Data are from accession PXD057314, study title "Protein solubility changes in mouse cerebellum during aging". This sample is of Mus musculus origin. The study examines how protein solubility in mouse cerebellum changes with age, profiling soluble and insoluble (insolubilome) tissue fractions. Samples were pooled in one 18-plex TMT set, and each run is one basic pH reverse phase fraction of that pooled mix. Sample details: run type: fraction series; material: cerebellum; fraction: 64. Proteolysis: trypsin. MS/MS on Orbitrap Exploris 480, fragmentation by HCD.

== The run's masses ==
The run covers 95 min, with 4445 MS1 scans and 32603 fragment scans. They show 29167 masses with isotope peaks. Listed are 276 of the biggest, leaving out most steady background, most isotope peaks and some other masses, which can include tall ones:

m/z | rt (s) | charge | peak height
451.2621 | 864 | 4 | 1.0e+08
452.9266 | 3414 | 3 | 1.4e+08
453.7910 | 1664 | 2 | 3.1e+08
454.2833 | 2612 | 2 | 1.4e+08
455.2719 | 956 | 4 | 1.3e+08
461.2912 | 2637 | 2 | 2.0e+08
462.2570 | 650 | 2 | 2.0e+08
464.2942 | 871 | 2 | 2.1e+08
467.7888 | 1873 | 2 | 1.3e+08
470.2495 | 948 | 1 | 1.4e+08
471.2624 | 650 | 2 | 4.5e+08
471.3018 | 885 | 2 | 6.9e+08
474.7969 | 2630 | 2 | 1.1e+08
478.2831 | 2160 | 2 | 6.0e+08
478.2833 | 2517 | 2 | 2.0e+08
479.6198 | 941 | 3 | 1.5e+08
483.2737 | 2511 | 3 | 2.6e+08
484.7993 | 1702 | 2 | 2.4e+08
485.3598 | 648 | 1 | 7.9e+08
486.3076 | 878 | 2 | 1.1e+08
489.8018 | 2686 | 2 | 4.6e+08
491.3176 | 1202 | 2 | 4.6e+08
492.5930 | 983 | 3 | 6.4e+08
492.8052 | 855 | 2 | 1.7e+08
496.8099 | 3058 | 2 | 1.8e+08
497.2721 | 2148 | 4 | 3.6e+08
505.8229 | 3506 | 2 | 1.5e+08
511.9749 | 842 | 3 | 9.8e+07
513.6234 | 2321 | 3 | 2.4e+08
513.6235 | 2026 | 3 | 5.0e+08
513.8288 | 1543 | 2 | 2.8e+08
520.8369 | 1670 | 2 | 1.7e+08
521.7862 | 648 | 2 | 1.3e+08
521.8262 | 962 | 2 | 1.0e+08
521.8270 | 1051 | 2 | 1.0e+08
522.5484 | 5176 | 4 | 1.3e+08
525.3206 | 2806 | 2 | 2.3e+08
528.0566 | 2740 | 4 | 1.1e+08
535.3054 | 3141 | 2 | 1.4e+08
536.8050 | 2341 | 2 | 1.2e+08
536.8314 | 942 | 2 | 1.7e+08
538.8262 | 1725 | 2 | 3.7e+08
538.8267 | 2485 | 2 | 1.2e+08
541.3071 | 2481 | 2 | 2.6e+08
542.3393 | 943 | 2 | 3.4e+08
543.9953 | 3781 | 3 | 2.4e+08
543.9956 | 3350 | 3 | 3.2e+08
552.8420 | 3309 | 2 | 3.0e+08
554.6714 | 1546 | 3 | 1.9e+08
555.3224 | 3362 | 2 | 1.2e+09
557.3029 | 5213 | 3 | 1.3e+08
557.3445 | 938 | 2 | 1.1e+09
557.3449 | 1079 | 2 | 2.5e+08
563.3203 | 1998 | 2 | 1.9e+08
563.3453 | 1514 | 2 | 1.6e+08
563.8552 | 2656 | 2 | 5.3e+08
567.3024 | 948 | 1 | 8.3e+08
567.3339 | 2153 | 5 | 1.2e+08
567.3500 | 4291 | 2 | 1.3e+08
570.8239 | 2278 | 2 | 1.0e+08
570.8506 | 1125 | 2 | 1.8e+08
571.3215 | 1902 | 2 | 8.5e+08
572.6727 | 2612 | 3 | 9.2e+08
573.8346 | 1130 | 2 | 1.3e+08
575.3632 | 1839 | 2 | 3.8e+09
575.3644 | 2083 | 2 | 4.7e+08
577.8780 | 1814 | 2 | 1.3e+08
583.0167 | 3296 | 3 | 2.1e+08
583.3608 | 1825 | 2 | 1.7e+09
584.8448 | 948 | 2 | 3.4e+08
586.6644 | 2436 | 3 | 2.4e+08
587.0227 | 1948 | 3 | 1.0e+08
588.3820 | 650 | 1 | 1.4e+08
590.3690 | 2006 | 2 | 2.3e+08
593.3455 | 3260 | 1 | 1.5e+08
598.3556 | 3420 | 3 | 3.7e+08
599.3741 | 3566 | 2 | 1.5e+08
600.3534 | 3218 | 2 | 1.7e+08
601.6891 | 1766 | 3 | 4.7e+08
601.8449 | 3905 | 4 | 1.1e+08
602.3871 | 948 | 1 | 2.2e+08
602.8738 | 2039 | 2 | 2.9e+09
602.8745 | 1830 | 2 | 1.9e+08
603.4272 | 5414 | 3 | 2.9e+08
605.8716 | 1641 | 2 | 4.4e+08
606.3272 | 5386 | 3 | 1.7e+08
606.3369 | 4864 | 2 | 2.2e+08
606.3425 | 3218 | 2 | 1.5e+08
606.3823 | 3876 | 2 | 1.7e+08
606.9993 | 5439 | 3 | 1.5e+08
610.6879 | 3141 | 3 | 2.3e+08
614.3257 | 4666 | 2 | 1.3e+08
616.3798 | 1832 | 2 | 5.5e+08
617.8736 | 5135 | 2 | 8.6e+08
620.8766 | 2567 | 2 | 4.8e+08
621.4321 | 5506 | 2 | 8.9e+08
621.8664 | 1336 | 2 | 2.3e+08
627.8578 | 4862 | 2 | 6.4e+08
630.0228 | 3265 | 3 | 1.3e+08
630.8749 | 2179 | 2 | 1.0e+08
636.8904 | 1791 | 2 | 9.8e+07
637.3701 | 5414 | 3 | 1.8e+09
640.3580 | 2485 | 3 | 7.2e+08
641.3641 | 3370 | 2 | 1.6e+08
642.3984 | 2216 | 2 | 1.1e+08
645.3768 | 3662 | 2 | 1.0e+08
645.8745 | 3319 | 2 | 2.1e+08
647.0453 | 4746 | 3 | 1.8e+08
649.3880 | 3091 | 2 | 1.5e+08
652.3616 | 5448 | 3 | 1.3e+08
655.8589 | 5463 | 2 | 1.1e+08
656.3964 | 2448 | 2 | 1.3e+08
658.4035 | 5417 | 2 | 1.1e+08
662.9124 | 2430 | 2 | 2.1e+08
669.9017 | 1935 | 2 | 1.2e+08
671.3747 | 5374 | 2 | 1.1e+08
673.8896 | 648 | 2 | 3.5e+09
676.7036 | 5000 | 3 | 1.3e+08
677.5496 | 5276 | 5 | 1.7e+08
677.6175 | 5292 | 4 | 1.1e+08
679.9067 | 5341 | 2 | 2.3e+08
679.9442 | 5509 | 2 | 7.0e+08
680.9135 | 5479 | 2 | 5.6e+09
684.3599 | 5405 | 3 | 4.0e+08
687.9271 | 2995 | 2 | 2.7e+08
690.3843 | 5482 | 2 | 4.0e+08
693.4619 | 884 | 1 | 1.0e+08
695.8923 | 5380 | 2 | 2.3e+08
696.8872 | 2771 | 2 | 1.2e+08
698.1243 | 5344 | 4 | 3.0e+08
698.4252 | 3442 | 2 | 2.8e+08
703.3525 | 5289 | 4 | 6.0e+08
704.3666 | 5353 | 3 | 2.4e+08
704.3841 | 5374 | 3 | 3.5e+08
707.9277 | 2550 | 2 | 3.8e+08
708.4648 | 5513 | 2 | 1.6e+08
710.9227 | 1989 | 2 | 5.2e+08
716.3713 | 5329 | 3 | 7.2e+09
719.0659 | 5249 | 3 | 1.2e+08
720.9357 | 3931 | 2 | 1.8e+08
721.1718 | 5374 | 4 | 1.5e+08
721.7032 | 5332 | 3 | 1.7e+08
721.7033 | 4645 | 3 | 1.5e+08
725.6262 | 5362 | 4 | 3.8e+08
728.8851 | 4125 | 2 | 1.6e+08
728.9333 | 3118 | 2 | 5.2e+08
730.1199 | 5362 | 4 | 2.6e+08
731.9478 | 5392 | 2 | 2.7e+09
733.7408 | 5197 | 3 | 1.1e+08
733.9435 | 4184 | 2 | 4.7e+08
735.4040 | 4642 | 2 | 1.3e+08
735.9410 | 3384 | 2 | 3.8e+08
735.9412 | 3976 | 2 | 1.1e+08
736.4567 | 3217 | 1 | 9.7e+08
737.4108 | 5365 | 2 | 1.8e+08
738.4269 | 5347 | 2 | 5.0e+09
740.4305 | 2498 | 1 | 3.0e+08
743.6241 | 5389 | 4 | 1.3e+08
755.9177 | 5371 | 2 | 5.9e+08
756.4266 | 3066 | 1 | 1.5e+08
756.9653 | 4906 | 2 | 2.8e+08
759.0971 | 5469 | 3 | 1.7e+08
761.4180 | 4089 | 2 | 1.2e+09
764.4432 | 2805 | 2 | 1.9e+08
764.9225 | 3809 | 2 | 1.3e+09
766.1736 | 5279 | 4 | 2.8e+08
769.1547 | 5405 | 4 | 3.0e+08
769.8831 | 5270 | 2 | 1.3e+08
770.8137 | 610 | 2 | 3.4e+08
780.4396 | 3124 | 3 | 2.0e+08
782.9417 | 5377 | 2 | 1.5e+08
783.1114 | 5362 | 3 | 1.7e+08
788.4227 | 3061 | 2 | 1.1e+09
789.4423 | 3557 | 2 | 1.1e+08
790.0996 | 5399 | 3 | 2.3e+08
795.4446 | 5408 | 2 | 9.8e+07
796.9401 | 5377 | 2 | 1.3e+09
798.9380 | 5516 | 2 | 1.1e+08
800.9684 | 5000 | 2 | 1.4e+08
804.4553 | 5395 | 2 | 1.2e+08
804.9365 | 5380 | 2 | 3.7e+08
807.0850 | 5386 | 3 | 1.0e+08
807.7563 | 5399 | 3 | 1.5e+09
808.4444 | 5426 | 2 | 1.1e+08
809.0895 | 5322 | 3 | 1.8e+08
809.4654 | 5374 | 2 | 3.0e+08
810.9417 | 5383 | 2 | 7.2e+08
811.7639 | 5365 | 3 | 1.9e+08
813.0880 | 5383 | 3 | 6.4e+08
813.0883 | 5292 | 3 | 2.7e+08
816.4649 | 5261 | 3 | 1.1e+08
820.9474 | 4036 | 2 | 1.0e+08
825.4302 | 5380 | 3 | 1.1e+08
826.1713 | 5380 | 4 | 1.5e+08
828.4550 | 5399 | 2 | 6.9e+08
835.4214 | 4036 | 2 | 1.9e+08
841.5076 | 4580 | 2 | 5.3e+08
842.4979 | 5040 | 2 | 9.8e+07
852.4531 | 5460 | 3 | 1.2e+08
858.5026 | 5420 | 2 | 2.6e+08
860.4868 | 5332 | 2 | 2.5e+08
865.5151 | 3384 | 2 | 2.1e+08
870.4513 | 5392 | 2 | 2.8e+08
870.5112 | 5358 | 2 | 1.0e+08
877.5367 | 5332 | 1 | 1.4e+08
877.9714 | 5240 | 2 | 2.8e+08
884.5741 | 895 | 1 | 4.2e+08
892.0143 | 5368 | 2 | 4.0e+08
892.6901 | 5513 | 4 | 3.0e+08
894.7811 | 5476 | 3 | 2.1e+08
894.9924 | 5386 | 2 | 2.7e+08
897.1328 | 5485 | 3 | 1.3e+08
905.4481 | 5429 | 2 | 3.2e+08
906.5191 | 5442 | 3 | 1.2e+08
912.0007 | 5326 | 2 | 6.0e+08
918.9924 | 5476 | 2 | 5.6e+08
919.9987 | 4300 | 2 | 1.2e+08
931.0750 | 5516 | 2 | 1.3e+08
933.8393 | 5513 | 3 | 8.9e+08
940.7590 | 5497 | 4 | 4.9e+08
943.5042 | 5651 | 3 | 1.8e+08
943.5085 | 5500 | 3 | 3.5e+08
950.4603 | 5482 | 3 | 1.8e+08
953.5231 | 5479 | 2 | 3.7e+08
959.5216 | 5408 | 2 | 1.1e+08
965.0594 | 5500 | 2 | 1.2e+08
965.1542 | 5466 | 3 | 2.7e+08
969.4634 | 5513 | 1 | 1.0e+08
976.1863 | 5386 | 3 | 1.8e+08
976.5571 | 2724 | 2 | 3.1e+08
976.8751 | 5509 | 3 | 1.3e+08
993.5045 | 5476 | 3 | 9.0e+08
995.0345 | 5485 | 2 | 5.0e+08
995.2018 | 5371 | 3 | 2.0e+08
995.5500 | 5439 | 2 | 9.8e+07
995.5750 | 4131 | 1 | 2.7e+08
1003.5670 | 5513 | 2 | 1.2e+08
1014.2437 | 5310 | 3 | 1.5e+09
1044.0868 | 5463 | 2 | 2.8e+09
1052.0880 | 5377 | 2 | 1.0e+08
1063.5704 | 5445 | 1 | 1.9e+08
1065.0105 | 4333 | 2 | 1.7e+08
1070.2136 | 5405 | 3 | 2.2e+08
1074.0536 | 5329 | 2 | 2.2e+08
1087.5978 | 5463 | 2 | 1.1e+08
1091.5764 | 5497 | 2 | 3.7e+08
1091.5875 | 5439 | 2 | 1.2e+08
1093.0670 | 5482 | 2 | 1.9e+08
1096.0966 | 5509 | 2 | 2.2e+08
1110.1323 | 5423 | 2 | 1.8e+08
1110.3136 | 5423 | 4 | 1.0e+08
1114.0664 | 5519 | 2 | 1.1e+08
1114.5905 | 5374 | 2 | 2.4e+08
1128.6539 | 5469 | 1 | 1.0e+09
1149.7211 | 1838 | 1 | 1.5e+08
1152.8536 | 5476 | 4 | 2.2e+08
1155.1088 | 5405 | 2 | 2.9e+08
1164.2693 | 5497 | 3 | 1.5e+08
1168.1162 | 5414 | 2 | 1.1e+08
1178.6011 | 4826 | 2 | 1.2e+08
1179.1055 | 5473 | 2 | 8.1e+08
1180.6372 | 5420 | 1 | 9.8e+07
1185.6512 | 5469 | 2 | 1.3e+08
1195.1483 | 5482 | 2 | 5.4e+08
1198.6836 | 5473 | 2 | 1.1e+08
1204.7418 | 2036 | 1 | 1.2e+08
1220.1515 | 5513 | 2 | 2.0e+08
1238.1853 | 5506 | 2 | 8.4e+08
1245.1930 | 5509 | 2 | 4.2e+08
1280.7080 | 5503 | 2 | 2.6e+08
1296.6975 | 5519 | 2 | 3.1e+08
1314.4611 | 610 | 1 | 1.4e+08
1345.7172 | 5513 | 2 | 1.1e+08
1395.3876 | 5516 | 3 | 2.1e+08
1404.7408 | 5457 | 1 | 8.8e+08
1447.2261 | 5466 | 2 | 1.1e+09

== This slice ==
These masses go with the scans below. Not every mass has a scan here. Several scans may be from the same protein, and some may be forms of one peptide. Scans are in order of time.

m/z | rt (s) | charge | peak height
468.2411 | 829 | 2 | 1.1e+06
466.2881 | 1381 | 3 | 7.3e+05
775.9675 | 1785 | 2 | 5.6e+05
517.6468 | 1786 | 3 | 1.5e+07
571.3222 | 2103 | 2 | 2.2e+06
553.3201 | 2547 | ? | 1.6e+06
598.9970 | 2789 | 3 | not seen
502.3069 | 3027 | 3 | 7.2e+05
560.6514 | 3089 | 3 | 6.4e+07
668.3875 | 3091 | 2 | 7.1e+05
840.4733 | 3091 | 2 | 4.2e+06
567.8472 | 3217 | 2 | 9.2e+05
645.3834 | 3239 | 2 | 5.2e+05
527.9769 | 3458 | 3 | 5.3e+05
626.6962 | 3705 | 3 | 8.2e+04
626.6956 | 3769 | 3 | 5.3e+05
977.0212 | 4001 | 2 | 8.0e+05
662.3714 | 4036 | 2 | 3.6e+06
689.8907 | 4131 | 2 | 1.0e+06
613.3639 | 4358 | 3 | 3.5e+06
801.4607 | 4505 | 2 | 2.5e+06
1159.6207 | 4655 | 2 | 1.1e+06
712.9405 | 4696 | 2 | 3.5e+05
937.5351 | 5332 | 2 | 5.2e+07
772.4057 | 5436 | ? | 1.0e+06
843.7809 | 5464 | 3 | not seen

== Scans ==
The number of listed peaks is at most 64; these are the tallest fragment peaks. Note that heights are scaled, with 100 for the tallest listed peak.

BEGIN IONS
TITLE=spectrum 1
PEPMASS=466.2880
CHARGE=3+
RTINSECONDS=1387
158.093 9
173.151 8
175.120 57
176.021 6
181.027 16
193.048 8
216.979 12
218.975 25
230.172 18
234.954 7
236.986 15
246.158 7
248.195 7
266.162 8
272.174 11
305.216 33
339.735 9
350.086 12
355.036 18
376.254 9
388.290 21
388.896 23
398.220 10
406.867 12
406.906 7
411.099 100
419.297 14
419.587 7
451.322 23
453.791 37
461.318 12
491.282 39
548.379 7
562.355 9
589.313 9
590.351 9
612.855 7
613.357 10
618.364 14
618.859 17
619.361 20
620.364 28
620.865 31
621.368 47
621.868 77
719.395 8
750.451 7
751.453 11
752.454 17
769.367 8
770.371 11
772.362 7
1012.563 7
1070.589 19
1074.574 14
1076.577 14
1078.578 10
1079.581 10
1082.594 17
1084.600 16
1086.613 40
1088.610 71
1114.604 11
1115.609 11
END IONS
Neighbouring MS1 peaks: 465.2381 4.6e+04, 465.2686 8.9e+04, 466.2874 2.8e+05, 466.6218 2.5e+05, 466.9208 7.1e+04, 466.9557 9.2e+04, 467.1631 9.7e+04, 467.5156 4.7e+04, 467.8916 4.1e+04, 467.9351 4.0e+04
Best hit: [TMTpro]-ADVEK[TMTpro]AR
Chance of being right: 0.90
Competing matches: none found
Assignments: [(175.120, "y1"), (491.282, "b2"), (453.791, "y5++"), (305.216, "tag ion"), (376.254, "b1"), (562.355, "a3"), (158.093, "y1-NH3"), (590.351, "b3"), (339.735, "y3++"), (719.395, "b4"), (246.158, "y2")]

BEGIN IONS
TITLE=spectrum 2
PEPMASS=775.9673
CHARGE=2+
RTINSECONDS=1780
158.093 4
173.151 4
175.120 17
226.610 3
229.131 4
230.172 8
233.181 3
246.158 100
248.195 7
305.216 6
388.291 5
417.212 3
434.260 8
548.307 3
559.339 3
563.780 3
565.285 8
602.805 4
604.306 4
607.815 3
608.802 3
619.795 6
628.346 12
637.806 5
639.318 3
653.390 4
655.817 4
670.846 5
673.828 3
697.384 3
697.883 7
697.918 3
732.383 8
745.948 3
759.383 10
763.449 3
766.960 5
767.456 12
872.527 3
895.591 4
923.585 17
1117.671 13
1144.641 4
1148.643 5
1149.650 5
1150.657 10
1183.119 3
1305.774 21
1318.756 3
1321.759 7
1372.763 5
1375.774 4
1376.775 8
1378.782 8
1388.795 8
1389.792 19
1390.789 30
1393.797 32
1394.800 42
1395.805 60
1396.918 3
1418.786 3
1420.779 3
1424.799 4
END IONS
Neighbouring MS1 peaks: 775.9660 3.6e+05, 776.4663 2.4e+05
Best hit: [TMTpro]-EGK[TMTpro]PAVDAR
Chance of being right: 0.90
Competing matches: none found
Assignments: [(246.158, "y2"), (1305.774, "b7"), (923.585, "b3"), (175.120, "y1"), (1117.671, "y8"), (628.346, "y6"), (767.456, "p-NH3++"), (434.260, "b1"), (305.216, "tag ion"), (766.960, "p-H2O++"), (895.591, "a3"), (653.390, "b7++"), (229.131, "y2-NH3"), (158.093, "y1-NH3"), (559.339, "y8++")]

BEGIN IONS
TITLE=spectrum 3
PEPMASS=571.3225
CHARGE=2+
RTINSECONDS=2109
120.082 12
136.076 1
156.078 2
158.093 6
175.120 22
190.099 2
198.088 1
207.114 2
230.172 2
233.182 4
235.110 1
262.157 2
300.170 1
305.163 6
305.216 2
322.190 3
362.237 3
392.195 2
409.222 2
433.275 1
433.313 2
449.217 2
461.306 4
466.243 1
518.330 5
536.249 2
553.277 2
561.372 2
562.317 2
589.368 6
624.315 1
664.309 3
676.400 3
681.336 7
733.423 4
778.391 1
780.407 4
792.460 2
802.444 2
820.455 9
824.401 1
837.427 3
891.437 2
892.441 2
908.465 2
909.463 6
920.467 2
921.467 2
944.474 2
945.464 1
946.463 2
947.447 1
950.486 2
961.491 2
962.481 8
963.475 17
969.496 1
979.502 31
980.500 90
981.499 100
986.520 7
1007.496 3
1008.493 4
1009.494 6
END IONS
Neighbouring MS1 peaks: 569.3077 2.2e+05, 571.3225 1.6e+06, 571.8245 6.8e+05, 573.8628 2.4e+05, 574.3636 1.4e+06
Best hit: [TMTpro]-GVGASGSFR
Chance of being right: 0.99
Competing matches: none found
Assignments: [(175.120, "y1"), (120.082, "Imm-F"), (820.455, "b7"), (681.336, "y7"), (305.163, "y2-NH3"), (158.093, "y1-NH3"), (589.368, "b4"), (518.330, "b3"), (733.423, "b6"), (461.306, "b2"), (780.407, "y8"), (322.190, "y2"), (362.237, "b1"), (676.400, "b5"), (664.309, "y7-NH3"), (449.217, "y4-NH3"), (562.317, "p-H2O++"), (792.460, "a7"), (553.277, "y5"), (802.444, "b7-H2O"), (305.216, "tag ion"), (536.249, "y5-NH3"), (433.313, "a2"), (392.195, "y3-NH3"), (561.372, "a4"), (409.222, "y3"), (466.243, "y4"), (624.315, "y6")]

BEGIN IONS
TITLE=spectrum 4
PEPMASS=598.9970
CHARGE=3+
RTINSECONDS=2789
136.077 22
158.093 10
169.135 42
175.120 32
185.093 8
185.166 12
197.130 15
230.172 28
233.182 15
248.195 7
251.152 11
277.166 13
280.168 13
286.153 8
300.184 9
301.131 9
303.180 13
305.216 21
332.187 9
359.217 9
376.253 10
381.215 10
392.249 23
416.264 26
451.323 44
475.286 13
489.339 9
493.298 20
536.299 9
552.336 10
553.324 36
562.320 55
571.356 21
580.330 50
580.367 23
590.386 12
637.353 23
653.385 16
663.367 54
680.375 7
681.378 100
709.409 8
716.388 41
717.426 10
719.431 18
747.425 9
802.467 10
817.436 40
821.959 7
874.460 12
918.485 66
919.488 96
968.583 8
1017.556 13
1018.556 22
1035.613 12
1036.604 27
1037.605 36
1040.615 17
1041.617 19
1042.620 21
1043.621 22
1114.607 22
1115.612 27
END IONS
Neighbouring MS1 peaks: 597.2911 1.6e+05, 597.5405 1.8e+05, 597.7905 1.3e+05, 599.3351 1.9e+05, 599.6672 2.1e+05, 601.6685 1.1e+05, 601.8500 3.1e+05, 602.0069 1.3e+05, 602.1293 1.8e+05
Best hit: [TMTpro]-STSTPVTTYHLQR
Chance of being right: 0.99
Competing matches: none found
Assignments: [(681.378, "b4"), (918.485, "y7"), (562.320, "b3-H2O"), (663.367, "b4-H2O"), (580.330, "b3"), (169.135, "int PV-CO"), (716.388, "y5"), (817.436, "y6"), (553.324, "y4"), (175.120, "y1"), (1115.612, "y9 M+1"), (416.264, "y3"), (392.249, "b1"), (136.077, "Imm-Y"), (1114.607, "y9"), (305.216, "tag ion"), (493.298, "b2"), (653.385, "a4"), (197.130, "int PV"), (277.166, "y4++"), (303.180, "y2"), (475.286, "b2-H2O"), (1017.556, "y8"), (251.152, "int HL"), (552.336, "a3"), (158.093, "y1-NH3"), (536.299, "y4-NH3"), (301.131, "int YH"), (286.153, "y2-NH3")]

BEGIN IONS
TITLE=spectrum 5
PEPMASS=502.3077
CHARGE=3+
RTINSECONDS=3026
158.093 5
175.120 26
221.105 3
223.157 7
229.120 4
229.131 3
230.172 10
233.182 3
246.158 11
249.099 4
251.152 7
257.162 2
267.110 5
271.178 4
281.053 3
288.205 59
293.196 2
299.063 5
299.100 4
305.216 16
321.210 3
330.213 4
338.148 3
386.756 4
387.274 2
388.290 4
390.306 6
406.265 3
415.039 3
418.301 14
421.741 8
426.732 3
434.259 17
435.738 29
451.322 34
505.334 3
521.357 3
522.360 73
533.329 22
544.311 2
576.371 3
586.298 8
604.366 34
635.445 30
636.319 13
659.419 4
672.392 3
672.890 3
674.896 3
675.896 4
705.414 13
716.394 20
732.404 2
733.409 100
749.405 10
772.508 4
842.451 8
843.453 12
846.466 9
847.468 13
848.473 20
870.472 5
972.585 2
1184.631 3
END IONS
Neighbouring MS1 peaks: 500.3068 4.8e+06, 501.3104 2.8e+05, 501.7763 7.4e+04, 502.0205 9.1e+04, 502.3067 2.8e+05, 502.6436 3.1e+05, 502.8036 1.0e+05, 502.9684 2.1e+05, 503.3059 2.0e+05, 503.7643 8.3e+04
Best hit: [TMTpro]-EVAEHLAK[TMTpro]
Chance of being right: 0.99
Competing matches: none found
Assignments: [(733.409, "b4"), (522.360, "y2"), (604.366, "b3"), (451.322, "y1"), (635.445, "y3"), (435.738, "b5++"), (533.329, "b2"), (434.259, "b1"), (305.216, "tag ion"), (705.414, "a4"), (223.157, "int HL-CO"), (251.152, "int HL"), (870.472, "b5"), (267.110, "int EH"), (386.756, "y4++"), (249.099, "int EH-H2O"), (772.508, "y4"), (406.265, "a1"), (338.148, "int AEH"), (576.371, "a3"), (505.334, "a2"), (426.732, "b5-H2O++"), (972.585, "y6")]

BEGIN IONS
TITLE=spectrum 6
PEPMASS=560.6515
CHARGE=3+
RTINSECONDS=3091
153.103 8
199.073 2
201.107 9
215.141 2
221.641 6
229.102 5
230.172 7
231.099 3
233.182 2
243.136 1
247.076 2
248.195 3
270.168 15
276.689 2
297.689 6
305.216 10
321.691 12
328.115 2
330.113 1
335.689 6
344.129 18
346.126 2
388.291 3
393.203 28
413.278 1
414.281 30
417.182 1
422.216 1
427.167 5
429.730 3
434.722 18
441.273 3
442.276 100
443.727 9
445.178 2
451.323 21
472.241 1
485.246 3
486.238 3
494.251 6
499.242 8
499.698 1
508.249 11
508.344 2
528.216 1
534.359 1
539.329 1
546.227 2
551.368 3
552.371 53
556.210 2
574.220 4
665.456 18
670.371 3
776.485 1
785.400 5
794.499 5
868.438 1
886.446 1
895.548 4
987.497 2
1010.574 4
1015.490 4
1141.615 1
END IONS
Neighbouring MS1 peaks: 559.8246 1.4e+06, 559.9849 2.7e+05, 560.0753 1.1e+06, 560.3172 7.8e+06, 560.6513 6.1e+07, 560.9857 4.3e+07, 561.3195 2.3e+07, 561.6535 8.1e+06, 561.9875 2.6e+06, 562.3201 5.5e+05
Best hit: [TMTpro]-HPMDTEITK[TMTpro]
Chance of being right: 0.99
Competing matches: none found
Assignments: [(442.276, "b1"), (552.371, "y2"), (414.281, "a1"), (393.203, "b4++"), (451.323, "y1"), (344.129, "int PMD"), (434.722, "b5-H2O++"), (665.456, "y3"), (270.168, "b2++"), (508.249, "b6++"), (305.216, "tag ion"), (443.727, "b5++"), (201.107, "int PM-CO"), (499.242, "b6-H2O++"), (335.689, "b3++"), (221.641, "b1++"), (794.499, "y4"), (229.102, "int PM"), (785.400, "b4"), (1010.574, "y6"), (574.220, "int PMDTE"), (895.548, "y5"), (1015.490, "b6"), (231.099, "int TE"), (670.371, "b3"), (445.178, "int PMDT"), (215.141, "int IT"), (346.126, "int DTE"), (987.497, "a6"), (276.689, "y2++"), (247.076, "int MD"), (328.115, "int DTE-H2O"), (539.329, "b2"), (1141.615, "y7"), (534.359, "y2-H2O"), (776.485, "y4-H2O"), (868.438, "b5-H2O"), (243.136, "int EI"), (886.446, "b5")]

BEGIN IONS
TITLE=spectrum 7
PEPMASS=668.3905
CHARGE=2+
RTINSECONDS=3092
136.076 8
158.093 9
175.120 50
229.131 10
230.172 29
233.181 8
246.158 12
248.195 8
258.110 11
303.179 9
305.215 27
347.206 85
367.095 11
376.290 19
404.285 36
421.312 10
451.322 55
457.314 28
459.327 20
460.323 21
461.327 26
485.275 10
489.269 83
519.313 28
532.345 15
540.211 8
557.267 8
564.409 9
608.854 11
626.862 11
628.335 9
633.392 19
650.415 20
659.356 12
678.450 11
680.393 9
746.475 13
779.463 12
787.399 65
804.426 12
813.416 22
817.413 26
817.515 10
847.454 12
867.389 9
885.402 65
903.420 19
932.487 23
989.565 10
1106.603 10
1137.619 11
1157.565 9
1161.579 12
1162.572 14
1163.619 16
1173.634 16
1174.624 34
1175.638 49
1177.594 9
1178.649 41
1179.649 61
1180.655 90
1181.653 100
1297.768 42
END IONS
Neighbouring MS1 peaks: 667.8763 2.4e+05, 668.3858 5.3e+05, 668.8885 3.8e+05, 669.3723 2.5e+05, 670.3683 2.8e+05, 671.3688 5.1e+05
Best hit: [TMTpro]-VQTLAGDTAR
Chance of being right: 0.90
Competing matches: none found
Assignments: [(347.206, "y3"), (787.399, "y8-NH3"), (175.120, "y1"), (404.285, "b1"), (305.215, "tag ion"), (932.487, "y9"), (376.290, "a1"), (633.392, "b3"), (532.345, "b2"), (746.475, "b4"), (804.426, "y8"), (246.158, "y2"), (817.515, "b5"), (989.565, "b7"), (229.131, "y2-NH3"), (158.093, "y1-NH3")]

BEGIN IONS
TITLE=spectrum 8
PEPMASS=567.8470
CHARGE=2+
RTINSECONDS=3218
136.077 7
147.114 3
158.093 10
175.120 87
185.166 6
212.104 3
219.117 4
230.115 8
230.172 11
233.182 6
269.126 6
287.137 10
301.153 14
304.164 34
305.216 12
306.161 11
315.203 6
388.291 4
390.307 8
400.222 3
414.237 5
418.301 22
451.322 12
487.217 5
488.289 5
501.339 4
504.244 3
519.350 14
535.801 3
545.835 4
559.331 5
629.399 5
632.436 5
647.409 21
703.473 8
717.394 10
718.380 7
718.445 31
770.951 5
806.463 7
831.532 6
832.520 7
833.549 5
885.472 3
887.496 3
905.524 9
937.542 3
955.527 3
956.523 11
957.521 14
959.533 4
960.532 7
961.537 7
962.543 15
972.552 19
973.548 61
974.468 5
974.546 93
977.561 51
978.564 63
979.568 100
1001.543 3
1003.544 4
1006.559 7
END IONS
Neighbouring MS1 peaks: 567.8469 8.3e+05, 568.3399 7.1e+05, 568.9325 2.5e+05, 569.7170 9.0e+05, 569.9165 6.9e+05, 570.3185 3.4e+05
Best hit: [TMTpro]-ITQAIER
Chance of being right: 0.98
Competing matches: none found
Assignments: [(175.120, "y1"), (304.164, "y2"), (718.445, "b4"), (418.301, "b1"), (647.409, "b3"), (301.153, "int TQA"), (519.350, "b2"), (305.216, "tag ion"), (717.394, "y6"), (287.137, "y2-NH3"), (158.093, "y1-NH3"), (390.307, "a1"), (831.532, "b5"), (559.331, "p-NH3++"), (629.399, "b3-H2O"), (488.289, "y4"), (414.237, "int TQAI"), (501.339, "b2-H2O"), (400.222, "y3-NH3")]

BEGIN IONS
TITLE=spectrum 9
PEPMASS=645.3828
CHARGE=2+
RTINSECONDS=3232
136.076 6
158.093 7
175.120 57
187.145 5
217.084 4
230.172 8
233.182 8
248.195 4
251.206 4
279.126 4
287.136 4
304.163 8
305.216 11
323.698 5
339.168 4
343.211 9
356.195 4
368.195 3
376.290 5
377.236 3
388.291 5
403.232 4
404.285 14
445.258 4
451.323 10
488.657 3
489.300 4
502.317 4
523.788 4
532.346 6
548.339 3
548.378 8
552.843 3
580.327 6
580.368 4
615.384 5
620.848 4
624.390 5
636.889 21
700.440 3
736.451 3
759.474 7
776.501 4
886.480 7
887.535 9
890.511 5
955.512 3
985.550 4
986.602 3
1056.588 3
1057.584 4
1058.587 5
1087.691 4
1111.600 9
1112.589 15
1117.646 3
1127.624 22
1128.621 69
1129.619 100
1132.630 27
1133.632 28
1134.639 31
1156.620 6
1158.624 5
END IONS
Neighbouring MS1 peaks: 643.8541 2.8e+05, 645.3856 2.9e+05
Best hit: [TMTpro]-VQNLQVER
Chance of being right: 0.98
Competing matches: none found
Assignments: [(175.120, "y1"), (404.285, "b1"), (305.216, "tag ion"), (887.535, "b5"), (304.163, "y2"), (886.480, "y7"), (158.093, "y1-NH3"), (759.474, "b4"), (532.346, "b2"), (376.290, "a1"), (287.136, "y2-NH3"), (403.232, "y3"), (986.602, "b6")]

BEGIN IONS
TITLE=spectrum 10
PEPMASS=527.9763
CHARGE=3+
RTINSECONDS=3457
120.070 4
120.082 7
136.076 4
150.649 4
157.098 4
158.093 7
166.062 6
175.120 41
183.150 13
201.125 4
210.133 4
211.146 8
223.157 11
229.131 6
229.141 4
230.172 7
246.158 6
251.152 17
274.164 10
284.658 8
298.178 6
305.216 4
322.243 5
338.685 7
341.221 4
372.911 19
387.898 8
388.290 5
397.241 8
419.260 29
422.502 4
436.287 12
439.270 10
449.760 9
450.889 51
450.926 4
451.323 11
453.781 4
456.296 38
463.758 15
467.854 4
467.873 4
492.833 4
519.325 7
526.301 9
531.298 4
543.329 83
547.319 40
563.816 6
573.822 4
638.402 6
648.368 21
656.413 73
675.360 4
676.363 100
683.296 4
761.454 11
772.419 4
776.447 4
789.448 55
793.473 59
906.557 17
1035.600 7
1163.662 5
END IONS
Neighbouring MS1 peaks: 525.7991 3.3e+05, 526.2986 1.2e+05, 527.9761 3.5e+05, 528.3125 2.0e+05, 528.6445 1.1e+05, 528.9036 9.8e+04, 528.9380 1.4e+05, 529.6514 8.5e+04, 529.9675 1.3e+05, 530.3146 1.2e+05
Best hit: [TMTpro]-NQEIHLSPIAR
Chance of being right: 0.99
Competing matches: none found
Assignments: [(676.363, "b3"), (543.329, "y5"), (656.413, "y6"), (793.473, "y7"), (789.448, "b4"), (175.120, "y1"), (547.319, "b2"), (456.296, "y4"), (419.260, "b1"), (648.368, "a3"), (906.557, "y8"), (251.152, "int IH"), (463.758, "b5++"), (183.150, "int PI-CO"), (223.157, "int IH-CO"), (761.454, "a4"), (439.270, "y4-NH3"), (526.301, "y5-NH3"), (397.241, "y7++"), (211.146, "int PI"), (519.325, "a2"), (158.093, "y1-NH3"), (1035.600, "y9"), (563.816, "b7++"), (229.131, "y2-NH3"), (638.402, "y6-H2O"), (298.178, "int LSP"), (246.158, "y2"), (1163.662, "y10"), (305.216, "tag ion"), (776.447, "y7-NH3"), (772.419, "b4-NH3"), (453.781, "y8++"), (201.125, "int LS"), (573.822, "y10-NH3++")]

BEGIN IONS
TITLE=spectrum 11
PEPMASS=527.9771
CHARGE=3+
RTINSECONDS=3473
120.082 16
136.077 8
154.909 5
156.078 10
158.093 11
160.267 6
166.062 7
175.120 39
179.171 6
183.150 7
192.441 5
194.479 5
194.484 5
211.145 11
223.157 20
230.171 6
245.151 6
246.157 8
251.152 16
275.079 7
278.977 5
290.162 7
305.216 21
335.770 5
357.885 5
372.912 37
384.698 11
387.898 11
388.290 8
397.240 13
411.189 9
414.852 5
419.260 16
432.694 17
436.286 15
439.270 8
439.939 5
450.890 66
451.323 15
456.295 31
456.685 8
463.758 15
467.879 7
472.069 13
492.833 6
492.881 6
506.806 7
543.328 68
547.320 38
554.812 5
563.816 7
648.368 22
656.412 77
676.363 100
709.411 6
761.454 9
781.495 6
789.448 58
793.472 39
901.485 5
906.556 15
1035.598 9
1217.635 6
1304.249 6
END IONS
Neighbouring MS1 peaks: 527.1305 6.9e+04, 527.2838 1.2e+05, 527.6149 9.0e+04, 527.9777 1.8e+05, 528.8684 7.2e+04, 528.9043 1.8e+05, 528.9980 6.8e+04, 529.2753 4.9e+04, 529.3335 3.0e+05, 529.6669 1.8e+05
Same precursor as scan 10 and at about the same time. Shared peaks include scan 10's y2, y4, y5, y6, y7, y7++, y8 and y9.
Best hit: [TMTpro]-NQEIHLSPIAR
Chance of being right: 0.99
Competing matches: none found
Assignments: [(676.363, "b3"), (656.412, "y6"), (543.328, "y5"), (789.448, "b4"), (793.472, "y7"), (175.120, "y1"), (547.320, "b2"), (456.295, "y4"), (648.368, "a3"), (305.216, "tag ion"), (223.157, "int IH-CO"), (251.152, "int IH"), (419.260, "b1"), (463.758, "b5++"), (906.556, "y8"), (397.240, "y7++"), (158.093, "y1-NH3"), (211.145, "int PI"), (1035.598, "y9"), (761.454, "a4"), (439.270, "y4-NH3"), (246.157, "y2"), (183.150, "int PI-CO"), (563.816, "b7++"), (554.812, "b7-H2O++")]

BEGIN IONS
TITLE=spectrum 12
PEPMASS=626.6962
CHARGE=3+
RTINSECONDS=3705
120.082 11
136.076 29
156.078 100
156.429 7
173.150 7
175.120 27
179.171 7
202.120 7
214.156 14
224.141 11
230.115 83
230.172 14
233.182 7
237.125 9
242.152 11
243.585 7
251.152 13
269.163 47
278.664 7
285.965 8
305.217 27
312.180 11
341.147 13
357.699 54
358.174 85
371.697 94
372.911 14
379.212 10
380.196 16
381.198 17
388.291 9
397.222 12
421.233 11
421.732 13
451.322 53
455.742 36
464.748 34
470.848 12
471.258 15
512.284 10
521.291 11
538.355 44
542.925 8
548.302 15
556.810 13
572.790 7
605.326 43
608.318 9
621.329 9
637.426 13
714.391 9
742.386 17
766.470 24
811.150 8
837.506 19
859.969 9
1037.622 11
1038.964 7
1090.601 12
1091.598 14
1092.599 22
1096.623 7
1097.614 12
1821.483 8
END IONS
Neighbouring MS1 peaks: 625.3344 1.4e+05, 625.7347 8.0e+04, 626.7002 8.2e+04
Best hit: [TMTpro]-QDGHVSLAEVSK[TMTpro]
Chance of being right: 0.99
Competing matches: none found
Assignments: [(371.697, "b4++"), (451.322, "y1"), (538.355, "y2"), (605.326, "b3"), (455.742, "b6-H2O++"), (464.748, "b6++"), (305.217, "tag ion"), (766.470, "y4"), (837.506, "y5"), (742.386, "b4"), (548.302, "b2"), (637.426, "y3"), (556.810, "b8++"), (1037.622, "y7"), (521.291, "b7++"), (421.233, "b5++"), (512.284, "b7-H2O++"), (714.391, "a4"), (621.329, "b9++")]

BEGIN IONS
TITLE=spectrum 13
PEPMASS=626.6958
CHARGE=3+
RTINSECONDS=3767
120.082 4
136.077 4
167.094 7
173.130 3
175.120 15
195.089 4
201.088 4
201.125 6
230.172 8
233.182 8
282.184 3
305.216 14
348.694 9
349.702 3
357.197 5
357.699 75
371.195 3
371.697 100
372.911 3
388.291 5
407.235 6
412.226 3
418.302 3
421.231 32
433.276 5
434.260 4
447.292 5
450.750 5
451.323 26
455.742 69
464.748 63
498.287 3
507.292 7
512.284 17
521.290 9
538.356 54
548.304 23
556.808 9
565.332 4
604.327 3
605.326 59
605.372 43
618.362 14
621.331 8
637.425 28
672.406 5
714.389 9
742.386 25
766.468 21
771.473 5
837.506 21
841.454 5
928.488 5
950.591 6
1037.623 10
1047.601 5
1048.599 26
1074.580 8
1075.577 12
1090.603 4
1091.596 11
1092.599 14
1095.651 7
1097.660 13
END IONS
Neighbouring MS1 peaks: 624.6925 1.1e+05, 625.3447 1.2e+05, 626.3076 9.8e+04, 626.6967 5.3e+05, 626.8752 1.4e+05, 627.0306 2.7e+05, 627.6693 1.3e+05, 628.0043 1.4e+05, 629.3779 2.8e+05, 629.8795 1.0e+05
Same precursor as scan 12. Shared peaks include scan 12's b8++, b9++, y1, y2, y3, y4, y5 and y7.
Best hit: [TMTpro]-QDGHVSLAEVSK[TMTpro]
Chance of being right: 0.99
Competing matches: none found
Assignments: [(371.697, "b4++"), (455.742, "b6-H2O++"), (464.748, "b6++"), (605.326, "b3"), (538.356, "y2"), (421.231, "b5++"), (637.425, "y3"), (451.323, "y1"), (742.386, "b4"), (548.304, "b2"), (837.506, "y5"), (766.468, "y4"), (512.284, "b7-H2O++"), (305.216, "tag ion"), (1037.623, "y7"), (556.808, "b8++"), (521.290, "b7++"), (714.389, "a4"), (621.331, "b9++"), (167.094, "int GH-CO"), (201.125, "int SL"), (950.591, "y6"), (841.454, "b5"), (433.276, "b1"), (928.488, "b6"), (195.089, "int GH"), (201.088, "int AE"), (412.226, "b5-H2O++"), (173.130, "int SL-CO")]

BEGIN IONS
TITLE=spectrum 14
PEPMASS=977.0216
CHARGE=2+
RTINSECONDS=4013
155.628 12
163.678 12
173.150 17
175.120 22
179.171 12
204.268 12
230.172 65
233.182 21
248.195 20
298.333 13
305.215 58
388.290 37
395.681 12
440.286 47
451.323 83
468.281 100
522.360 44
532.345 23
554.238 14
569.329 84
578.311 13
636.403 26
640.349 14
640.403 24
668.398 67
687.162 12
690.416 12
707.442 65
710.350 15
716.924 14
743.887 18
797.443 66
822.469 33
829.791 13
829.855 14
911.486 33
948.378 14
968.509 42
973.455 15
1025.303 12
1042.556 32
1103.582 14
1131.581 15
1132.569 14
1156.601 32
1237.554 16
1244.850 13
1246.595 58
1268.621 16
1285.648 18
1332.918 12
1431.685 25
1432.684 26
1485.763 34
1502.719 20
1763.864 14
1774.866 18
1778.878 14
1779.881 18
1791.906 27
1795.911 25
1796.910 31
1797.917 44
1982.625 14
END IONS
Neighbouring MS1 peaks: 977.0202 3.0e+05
Best hit: [TMTpro]-YTVENGYDANAK[TMTpro]
Chance of being right: 0.99
Competing matches: none found
Assignments: [(468.281, "b1"), (569.329, "b2"), (451.323, "y1"), (668.398, "b3"), (797.443, "b4"), (707.442, "y4"), (305.215, "tag ion"), (1246.595, "b8"), (440.286, "a1"), (522.360, "y2"), (968.509, "b6"), (1485.763, "y11"), (822.469, "y5"), (911.486, "b5"), (1042.556, "y7"), (1156.601, "y8"), (1432.684, "b10 M+1"), (636.403, "y3"), (1431.685, "b10"), (640.403, "a3"), (1502.719, "b11"), (1285.648, "y9"), (1268.621, "y9-NH3"), (1131.581, "b7"), (1103.582, "a7"), (690.416, "y4-NH3")]

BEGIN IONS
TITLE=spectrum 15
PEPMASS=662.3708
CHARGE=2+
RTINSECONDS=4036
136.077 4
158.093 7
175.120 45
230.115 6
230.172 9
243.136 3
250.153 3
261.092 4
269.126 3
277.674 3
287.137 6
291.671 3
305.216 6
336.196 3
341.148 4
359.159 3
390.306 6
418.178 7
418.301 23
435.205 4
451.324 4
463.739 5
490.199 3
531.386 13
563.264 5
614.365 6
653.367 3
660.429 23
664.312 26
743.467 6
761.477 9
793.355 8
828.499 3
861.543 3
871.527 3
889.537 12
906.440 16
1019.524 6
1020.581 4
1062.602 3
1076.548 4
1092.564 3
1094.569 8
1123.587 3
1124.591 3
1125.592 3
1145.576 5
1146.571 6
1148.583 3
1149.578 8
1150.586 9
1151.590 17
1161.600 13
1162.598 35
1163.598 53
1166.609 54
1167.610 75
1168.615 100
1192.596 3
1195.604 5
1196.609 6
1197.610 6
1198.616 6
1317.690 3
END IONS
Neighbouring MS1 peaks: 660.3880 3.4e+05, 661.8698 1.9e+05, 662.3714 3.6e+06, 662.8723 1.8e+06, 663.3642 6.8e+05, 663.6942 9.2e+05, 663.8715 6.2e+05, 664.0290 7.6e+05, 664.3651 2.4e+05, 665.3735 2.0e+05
Best hit: [TMTpro]-LIETQMER
Chance of being right: 0.99
Competing matches: none found
Assignments: [(175.120, "y1"), (664.312, "y5"), (660.429, "b3"), (418.301, "b1"), (906.440, "y7"), (531.386, "b2"), (889.537, "b5"), (761.477, "b4"), (793.355, "y6"), (418.178, "y3-NH3"), (158.093, "y1-NH3"), (390.306, "a1"), (287.137, "y2-NH3"), (305.216, "tag ion"), (743.467, "b4-H2O"), (563.264, "y4"), (435.205, "y3"), (341.148, "int ETQ-H2O"), (1020.581, "b6"), (653.367, "p-H2O++"), (490.199, "int ETQM"), (871.527, "b5-H2O"), (861.543, "a5"), (359.159, "int ETQ")]

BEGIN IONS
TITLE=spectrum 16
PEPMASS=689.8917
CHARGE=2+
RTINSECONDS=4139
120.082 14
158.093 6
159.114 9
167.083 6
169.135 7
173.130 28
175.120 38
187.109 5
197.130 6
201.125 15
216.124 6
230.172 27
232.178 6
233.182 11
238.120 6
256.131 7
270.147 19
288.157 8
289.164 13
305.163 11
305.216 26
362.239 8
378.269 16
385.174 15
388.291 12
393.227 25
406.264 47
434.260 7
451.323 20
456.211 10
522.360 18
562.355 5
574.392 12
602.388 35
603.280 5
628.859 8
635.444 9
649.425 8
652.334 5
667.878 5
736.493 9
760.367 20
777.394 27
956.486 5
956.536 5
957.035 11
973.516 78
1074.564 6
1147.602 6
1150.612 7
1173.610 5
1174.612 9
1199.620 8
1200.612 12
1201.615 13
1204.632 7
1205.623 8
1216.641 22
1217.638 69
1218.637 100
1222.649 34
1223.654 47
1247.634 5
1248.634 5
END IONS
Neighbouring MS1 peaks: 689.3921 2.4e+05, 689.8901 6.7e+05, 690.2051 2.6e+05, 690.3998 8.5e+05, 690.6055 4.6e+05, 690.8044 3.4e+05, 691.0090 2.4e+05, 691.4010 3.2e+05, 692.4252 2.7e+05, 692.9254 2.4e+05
Best hit: [TMTpro]-TPVPSAEAFR
Chance of being right: 0.90
Competing matches: none found
Assignments: [(973.516, "y9"), (406.264, "b1"), (175.120, "y1"), (602.388, "b3"), (777.394, "y7"), (305.216, "tag ion"), (393.227, "y3"), (760.367, "y7-NH3"), (378.269, "a1"), (385.174, "int PSAE"), (120.082, "Imm-F"), (574.392, "a3"), (305.163, "y2-NH3"), (456.211, "int PSAEA"), (256.131, "int PSA"), (238.120, "int PSA-H2O"), (158.093, "y1-NH3"), (956.486, "y9-NH3"), (603.280, "int PSAEAF")]

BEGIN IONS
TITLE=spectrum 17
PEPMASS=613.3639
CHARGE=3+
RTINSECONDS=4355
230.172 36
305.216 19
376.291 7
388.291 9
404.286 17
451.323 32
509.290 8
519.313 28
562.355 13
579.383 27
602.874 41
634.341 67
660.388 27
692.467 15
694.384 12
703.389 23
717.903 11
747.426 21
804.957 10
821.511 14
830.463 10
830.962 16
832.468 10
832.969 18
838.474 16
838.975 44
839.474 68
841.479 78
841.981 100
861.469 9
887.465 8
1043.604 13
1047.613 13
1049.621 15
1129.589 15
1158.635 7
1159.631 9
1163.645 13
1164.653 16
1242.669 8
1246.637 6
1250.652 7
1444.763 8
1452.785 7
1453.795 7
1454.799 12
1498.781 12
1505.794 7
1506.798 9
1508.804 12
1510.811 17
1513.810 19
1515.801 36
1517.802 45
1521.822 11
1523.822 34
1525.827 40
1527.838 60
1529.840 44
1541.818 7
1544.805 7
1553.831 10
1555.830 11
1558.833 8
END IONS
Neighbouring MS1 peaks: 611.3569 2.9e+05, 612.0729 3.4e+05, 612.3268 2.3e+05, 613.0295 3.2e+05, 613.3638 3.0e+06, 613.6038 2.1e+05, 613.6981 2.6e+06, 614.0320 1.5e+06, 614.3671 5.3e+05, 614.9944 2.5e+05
Best hit: [TMTpro]-VDDLNREIQK[TMTpro]
Chance of being right: 0.99
Competing matches: none found
Assignments: [(634.341, "b3"), (602.874, "y7++"), (451.323, "y1"), (519.313, "b2"), (579.383, "y2"), (660.388, "y8++"), (747.426, "b4"), (305.216, "tag ion"), (404.286, "b1"), (1129.589, "b7-NH3"), (692.467, "y3"), (821.511, "y4"), (562.355, "y2-NH3"), (694.384, "b9++"), (717.903, "y9++"), (861.469, "b5"), (509.290, "b6++"), (1242.669, "b8-NH3"), (376.291, "a1")]

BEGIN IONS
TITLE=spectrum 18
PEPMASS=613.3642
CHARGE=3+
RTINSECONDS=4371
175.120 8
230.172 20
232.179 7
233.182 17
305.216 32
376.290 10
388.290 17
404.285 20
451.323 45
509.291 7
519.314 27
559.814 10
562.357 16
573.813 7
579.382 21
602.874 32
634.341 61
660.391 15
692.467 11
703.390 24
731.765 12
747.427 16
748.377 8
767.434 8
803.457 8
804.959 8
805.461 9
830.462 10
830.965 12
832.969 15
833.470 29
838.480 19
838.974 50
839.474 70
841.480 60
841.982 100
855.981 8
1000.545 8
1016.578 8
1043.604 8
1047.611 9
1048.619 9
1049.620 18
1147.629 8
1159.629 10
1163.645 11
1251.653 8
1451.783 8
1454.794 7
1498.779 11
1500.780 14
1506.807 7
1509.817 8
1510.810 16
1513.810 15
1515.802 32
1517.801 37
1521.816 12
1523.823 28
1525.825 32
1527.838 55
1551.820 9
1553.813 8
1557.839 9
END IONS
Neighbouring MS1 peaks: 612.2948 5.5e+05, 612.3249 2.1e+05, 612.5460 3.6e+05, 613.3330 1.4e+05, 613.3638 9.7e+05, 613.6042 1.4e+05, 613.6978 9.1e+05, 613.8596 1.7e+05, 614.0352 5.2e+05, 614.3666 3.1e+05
Same precursor as scan 17 and at about the same time. Shared peaks include that scan's b3, b4, b6++, y1, y2, y3, y7++ and y8++.
Best hit: [TMTpro]-VDDLNREIQK[TMTpro]
Chance of being right: 0.99
Competing matches: none found
Assignments: [(634.341, "b3"), (451.323, "y1"), (602.874, "y7++"), (305.216, "tag ion"), (519.314, "b2"), (579.382, "y2"), (404.285, "b1"), (747.427, "b4"), (562.357, "y2-NH3"), (660.391, "y8++"), (692.467, "y3"), (376.290, "a1"), (1000.545, "b6-NH3"), (509.291, "b6++"), (573.813, "b7++")]

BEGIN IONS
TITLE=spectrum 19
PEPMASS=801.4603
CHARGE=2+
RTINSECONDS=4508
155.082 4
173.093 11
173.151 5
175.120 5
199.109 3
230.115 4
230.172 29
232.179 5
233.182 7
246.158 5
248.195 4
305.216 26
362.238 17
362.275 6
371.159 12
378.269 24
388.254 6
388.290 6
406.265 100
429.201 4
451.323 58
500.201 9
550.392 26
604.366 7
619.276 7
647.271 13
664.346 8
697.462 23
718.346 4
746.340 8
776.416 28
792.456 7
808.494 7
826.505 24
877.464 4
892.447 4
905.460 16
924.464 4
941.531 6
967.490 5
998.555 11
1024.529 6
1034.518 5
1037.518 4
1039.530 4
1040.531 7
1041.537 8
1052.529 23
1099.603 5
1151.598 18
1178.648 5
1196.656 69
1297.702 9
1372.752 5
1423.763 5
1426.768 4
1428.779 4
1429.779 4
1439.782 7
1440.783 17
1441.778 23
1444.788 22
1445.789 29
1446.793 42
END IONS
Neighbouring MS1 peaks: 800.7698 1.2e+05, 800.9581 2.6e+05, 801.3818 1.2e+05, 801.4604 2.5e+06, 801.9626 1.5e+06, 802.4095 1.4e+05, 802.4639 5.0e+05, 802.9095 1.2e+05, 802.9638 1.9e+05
Best hit: [TMTpro]-TPTGDEFVK[TMTpro]
Chance of being right: 0.99
Competing matches: none found
Assignments: [(406.265, "b1"), (1196.656, "y8"), (451.323, "y1"), (776.416, "b5"), (550.392, "y2"), (305.216, "tag ion"), (826.505, "y4"), (378.269, "a1"), (697.462, "y3"), (1052.529, "b7"), (1151.598, "b8"), (905.460, "b6"), (647.271, "int PTGDEF"), (371.159, "int PTGD"), (998.555, "y6"), (500.201, "int PTGDE"), (604.366, "b3"), (808.494, "y4-H2O"), (792.456, "p-H2O++"), (1024.529, "a7"), (941.531, "y5"), (1178.648, "y8-H2O"), (1034.518, "b7-H2O"), (1099.603, "y7"), (877.464, "a6"), (199.109, "int PT")]

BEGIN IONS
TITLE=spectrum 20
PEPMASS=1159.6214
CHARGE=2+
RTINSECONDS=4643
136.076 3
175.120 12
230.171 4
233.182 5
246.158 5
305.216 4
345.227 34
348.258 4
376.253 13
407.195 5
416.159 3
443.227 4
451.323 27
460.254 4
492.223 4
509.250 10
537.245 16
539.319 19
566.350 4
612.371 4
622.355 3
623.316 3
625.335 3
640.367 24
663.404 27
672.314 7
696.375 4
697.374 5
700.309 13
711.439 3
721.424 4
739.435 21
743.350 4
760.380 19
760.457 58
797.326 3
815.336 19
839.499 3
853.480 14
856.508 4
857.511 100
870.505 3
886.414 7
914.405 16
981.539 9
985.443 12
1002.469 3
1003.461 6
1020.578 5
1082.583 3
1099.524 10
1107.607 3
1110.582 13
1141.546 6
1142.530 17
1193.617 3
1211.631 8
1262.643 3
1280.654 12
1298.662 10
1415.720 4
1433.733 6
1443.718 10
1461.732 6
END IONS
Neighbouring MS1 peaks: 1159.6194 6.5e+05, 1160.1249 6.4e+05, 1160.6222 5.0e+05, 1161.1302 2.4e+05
Best hit: [TMTpro]-AYTVNQETSYPPPDK[TMTpro]
Chance of being right: 0.99
Competing matches: none found
Assignments: [(857.511, "y5"), (760.457, "y4"), (663.404, "y3"), (451.323, "y1"), (640.367, "b3"), (739.435, "b4"), (539.319, "b2"), (853.480, "b5"), (376.253, "b1"), (1110.582, "b7"), (1280.654, "b9-H2O"), (1443.718, "b10-H2O"), (1298.662, "b9"), (981.539, "b6"), (1211.631, "b8"), (1433.733, "a10"), (1461.732, "b10"), (1020.578, "y6"), (407.195, "int PPPD"), (721.424, "b4-H2O"), (612.371, "a3"), (305.216, "tag ion"), (443.227, "int TVNQ"), (348.258, "a1"), (566.350, "y2"), (1193.617, "b8-H2O"), (136.076, "Imm-Y"), (711.439, "a4"), (1082.583, "a7"), (1107.607, "y7"), (839.499, "y5-H2O"), (622.355, "b3-H2O")]

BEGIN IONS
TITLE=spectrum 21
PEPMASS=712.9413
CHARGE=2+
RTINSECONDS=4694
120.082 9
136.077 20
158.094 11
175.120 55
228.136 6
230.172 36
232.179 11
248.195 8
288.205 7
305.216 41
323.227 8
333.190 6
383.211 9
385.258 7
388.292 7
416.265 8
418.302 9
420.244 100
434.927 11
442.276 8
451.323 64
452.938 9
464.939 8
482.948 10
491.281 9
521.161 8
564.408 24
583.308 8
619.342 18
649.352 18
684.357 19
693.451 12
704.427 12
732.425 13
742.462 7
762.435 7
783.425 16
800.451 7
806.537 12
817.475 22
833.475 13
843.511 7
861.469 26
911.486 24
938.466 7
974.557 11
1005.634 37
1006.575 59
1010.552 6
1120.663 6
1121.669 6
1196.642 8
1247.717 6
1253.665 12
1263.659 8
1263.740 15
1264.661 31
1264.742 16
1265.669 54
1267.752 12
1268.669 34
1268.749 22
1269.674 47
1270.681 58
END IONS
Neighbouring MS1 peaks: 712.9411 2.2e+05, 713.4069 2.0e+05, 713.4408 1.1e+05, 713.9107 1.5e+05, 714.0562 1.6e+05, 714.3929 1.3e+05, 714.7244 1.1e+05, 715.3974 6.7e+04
Best hit: [TMTpro]-DAQIELK[TMTpro]
Chance of being right: 0.50
Competing matches: [TMTpro]-DAQILEK[TMTpro] (prob. 0.25); something else (prob. 0.25)
Two adjacent residues could be the other way round.
Assignments, assuming the first: [(420.244, "b1"), (451.323, "y1"), (305.216, "tag ion"), (1005.634, "y6"), (861.469, "b5"), (564.408, "y2"), (619.342, "b3"), (833.475, "a5"), (732.425, "b4"), (806.537, "y4"), (693.451, "y3"), (704.427, "p-NH3++"), (974.557, "b6"), (491.281, "b2")]

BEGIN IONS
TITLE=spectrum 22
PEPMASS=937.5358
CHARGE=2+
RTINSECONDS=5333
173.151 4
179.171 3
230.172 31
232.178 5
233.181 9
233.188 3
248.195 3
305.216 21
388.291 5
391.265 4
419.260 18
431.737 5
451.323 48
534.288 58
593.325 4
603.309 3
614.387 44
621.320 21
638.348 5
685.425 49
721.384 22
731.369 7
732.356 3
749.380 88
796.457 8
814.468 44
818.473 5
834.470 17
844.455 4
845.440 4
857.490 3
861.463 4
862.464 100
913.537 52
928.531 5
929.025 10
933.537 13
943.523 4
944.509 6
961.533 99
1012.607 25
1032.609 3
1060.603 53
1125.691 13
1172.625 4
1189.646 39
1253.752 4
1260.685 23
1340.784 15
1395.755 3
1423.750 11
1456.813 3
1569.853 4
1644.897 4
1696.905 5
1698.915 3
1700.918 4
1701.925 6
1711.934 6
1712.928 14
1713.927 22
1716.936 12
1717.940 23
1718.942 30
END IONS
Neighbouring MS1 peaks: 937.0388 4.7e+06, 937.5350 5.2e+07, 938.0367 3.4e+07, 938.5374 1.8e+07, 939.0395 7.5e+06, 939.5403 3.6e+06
Best hit: [TMTpro]-NDSQLVVEAYK[TMTpro]
Chance of being right: 0.99
Competing matches: none found
Assignments: [(862.464, "b5"), (961.533, "b6"), (749.380, "b4"), (534.288, "b2"), (1060.603, "b7"), (913.537, "y5"), (685.425, "y3"), (451.323, "y1"), (614.387, "y2"), (814.468, "y4"), (1189.646, "b8"), (1012.607, "y6"), (1260.685, "b9"), (721.384, "a4"), (621.320, "b3"), (305.216, "tag ion"), (419.260, "b1"), (834.470, "a5"), (1340.784, "y9"), (933.537, "a6"), (1125.691, "y7"), (1423.750, "b10"), (929.025, "p-NH3++"), (796.457, "y4-H2O"), (731.369, "b4-H2O"), (944.509, "b6-NH3"), (928.531, "p-H2O++"), (943.523, "b6-H2O"), (1172.625, "b8-NH3"), (593.325, "a3"), (1253.752, "y8"), (844.455, "b5-H2O"), (391.265, "a1"), (845.440, "b5-NH3"), (732.356, "b4-NH3"), (1032.609, "a7"), (603.309, "b3-H2O"), (1395.755, "a10")]

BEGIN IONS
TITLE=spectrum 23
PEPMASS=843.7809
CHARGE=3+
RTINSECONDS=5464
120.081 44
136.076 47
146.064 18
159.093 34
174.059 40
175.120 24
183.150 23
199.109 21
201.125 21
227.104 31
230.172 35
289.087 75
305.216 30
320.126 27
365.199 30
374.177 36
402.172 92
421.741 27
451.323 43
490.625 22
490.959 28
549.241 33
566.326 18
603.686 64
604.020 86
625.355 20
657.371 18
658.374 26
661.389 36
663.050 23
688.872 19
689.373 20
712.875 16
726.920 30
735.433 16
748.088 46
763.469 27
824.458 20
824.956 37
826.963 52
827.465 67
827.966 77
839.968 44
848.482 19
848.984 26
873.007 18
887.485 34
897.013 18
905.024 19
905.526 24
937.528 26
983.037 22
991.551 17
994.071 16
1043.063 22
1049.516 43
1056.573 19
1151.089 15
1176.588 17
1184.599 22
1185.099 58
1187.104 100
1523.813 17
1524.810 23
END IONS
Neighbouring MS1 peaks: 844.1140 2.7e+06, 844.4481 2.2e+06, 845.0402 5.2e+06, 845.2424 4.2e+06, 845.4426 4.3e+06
Best hit: [Acetyl]-MDLFGDLPEPERAPRPSAGK[TMTpro]
Chance of being right: 0.90
Competing matches: none found
Assignments: [(402.172, "b3"), (289.087, "b2"), (120.081, "Imm-F"), (839.968, "y13-NH3++"), (451.323, "y1"), (174.059, "b1"), (374.177, "a3"), (549.241, "b4"), (305.216, "tag ion"), (726.920, "y11-NH3++"), (763.469, "y5"), (320.126, "int FGD"), (848.984, "y13++ M+1"), (905.526, "y14++ M+1"), (905.024, "y14++"), (848.482, "y13++"), (146.064, "a1"), (735.433, "y11++")]

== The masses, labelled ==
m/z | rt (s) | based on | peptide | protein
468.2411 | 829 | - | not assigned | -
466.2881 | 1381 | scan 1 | [TMTpro]-ADVEK[TMTpro]AR | Fnbp1
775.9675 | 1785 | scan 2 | [TMTpro]-EGK[TMTpro]PAVDAR | Ilkap
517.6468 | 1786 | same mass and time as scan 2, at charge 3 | [TMTpro]-EGK[TMTpro]PAVDAR | Ilkap
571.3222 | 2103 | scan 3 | [TMTpro]-GVGASGSFR | H1-0
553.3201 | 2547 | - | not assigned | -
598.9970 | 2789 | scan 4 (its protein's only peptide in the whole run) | [TMTpro]-STSTPVTTYHLQR | Szt2 (rests on one peptide)
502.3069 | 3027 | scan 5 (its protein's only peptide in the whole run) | [TMTpro]-EVAEHLAK[TMTpro] | Bach1 (rests on one peptide)
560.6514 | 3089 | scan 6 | [TMTpro]-HPMDTEITK[TMTpro] | Ap2a2
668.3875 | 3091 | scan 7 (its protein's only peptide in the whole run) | [TMTpro]-VQTLAGDTAR | Heatr6 (rests on one peptide)
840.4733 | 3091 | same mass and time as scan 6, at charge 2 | [TMTpro]-HPMDTEITK[TMTpro] | Ap2a2
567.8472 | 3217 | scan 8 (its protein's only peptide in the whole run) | [TMTpro]-ITQAIER | Dnajc28 (rests on one peptide)
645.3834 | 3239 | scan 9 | [TMTpro]-VQNLQVER | Clmn
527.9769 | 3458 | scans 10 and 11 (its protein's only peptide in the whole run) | [TMTpro]-NQEIHLSPIAR | Ptprr (rests on one peptide)
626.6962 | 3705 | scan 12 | [TMTpro]-QDGHVSLAEVSK[TMTpro] | Clmn
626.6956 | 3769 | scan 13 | [TMTpro]-QDGHVSLAEVSK[TMTpro] | Clmn
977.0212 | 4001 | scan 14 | [TMTpro]-YTVENGYDANAK[TMTpro] | Pold1
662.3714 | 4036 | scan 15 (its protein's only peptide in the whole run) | [TMTpro]-LIETQMER | Cnot3 (rests on one peptide)
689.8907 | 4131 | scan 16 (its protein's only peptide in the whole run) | [TMTpro]-TPVPSAEAFR | Cxxc4 (rests on one peptide)
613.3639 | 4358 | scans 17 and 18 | [TMTpro]-VDDLNREIQK[TMTpro] | Fnbp1
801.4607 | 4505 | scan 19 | [TMTpro]-TPTGDEFVK[TMTpro] | Pold1
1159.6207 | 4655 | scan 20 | [TMTpro]-AYTVNQETSYPPPDK[TMTpro] | Clmn
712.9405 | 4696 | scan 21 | [TMTpro]-DAQIELK[TMTpro] (only a guess) | -
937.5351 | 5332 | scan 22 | [TMTpro]-NDSQLVVEAYK[TMTpro] | Fnbp1
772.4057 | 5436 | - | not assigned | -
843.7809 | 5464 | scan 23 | [Acetyl]-MDLFGDLPEPERAPRPSAGK[TMTpro] | Ilkap

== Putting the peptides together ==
- Scans 1, 17, 18 and 22: 3 peptides of Formin-binding protein 1 (Fnbp1, Q80TY0). These scans cover residues 167-173, 263-273 and 417-426 of its 616 residues.
- Scans 2 and 23: 2 peptides of Integrin-linked kinase-associated serine/threonine phosphatase 2C (Ilkap, Q8R0F6). These scans cover residues 1-20 and 354-362 of its 392 residues.
- Scans 9, 12, 13 and 20: 3 peptides of Calmin (Clmn, Q8C5W0). These scans cover residues 23-30, 335-349 and 463-474 of its 1052 residues.
- Scans 14 and 19: 2 peptides of DNA polymerase delta catalytic subunit (Pold1, P52431). These scans cover residues 638-646 and 737-748 of its 1105 residues.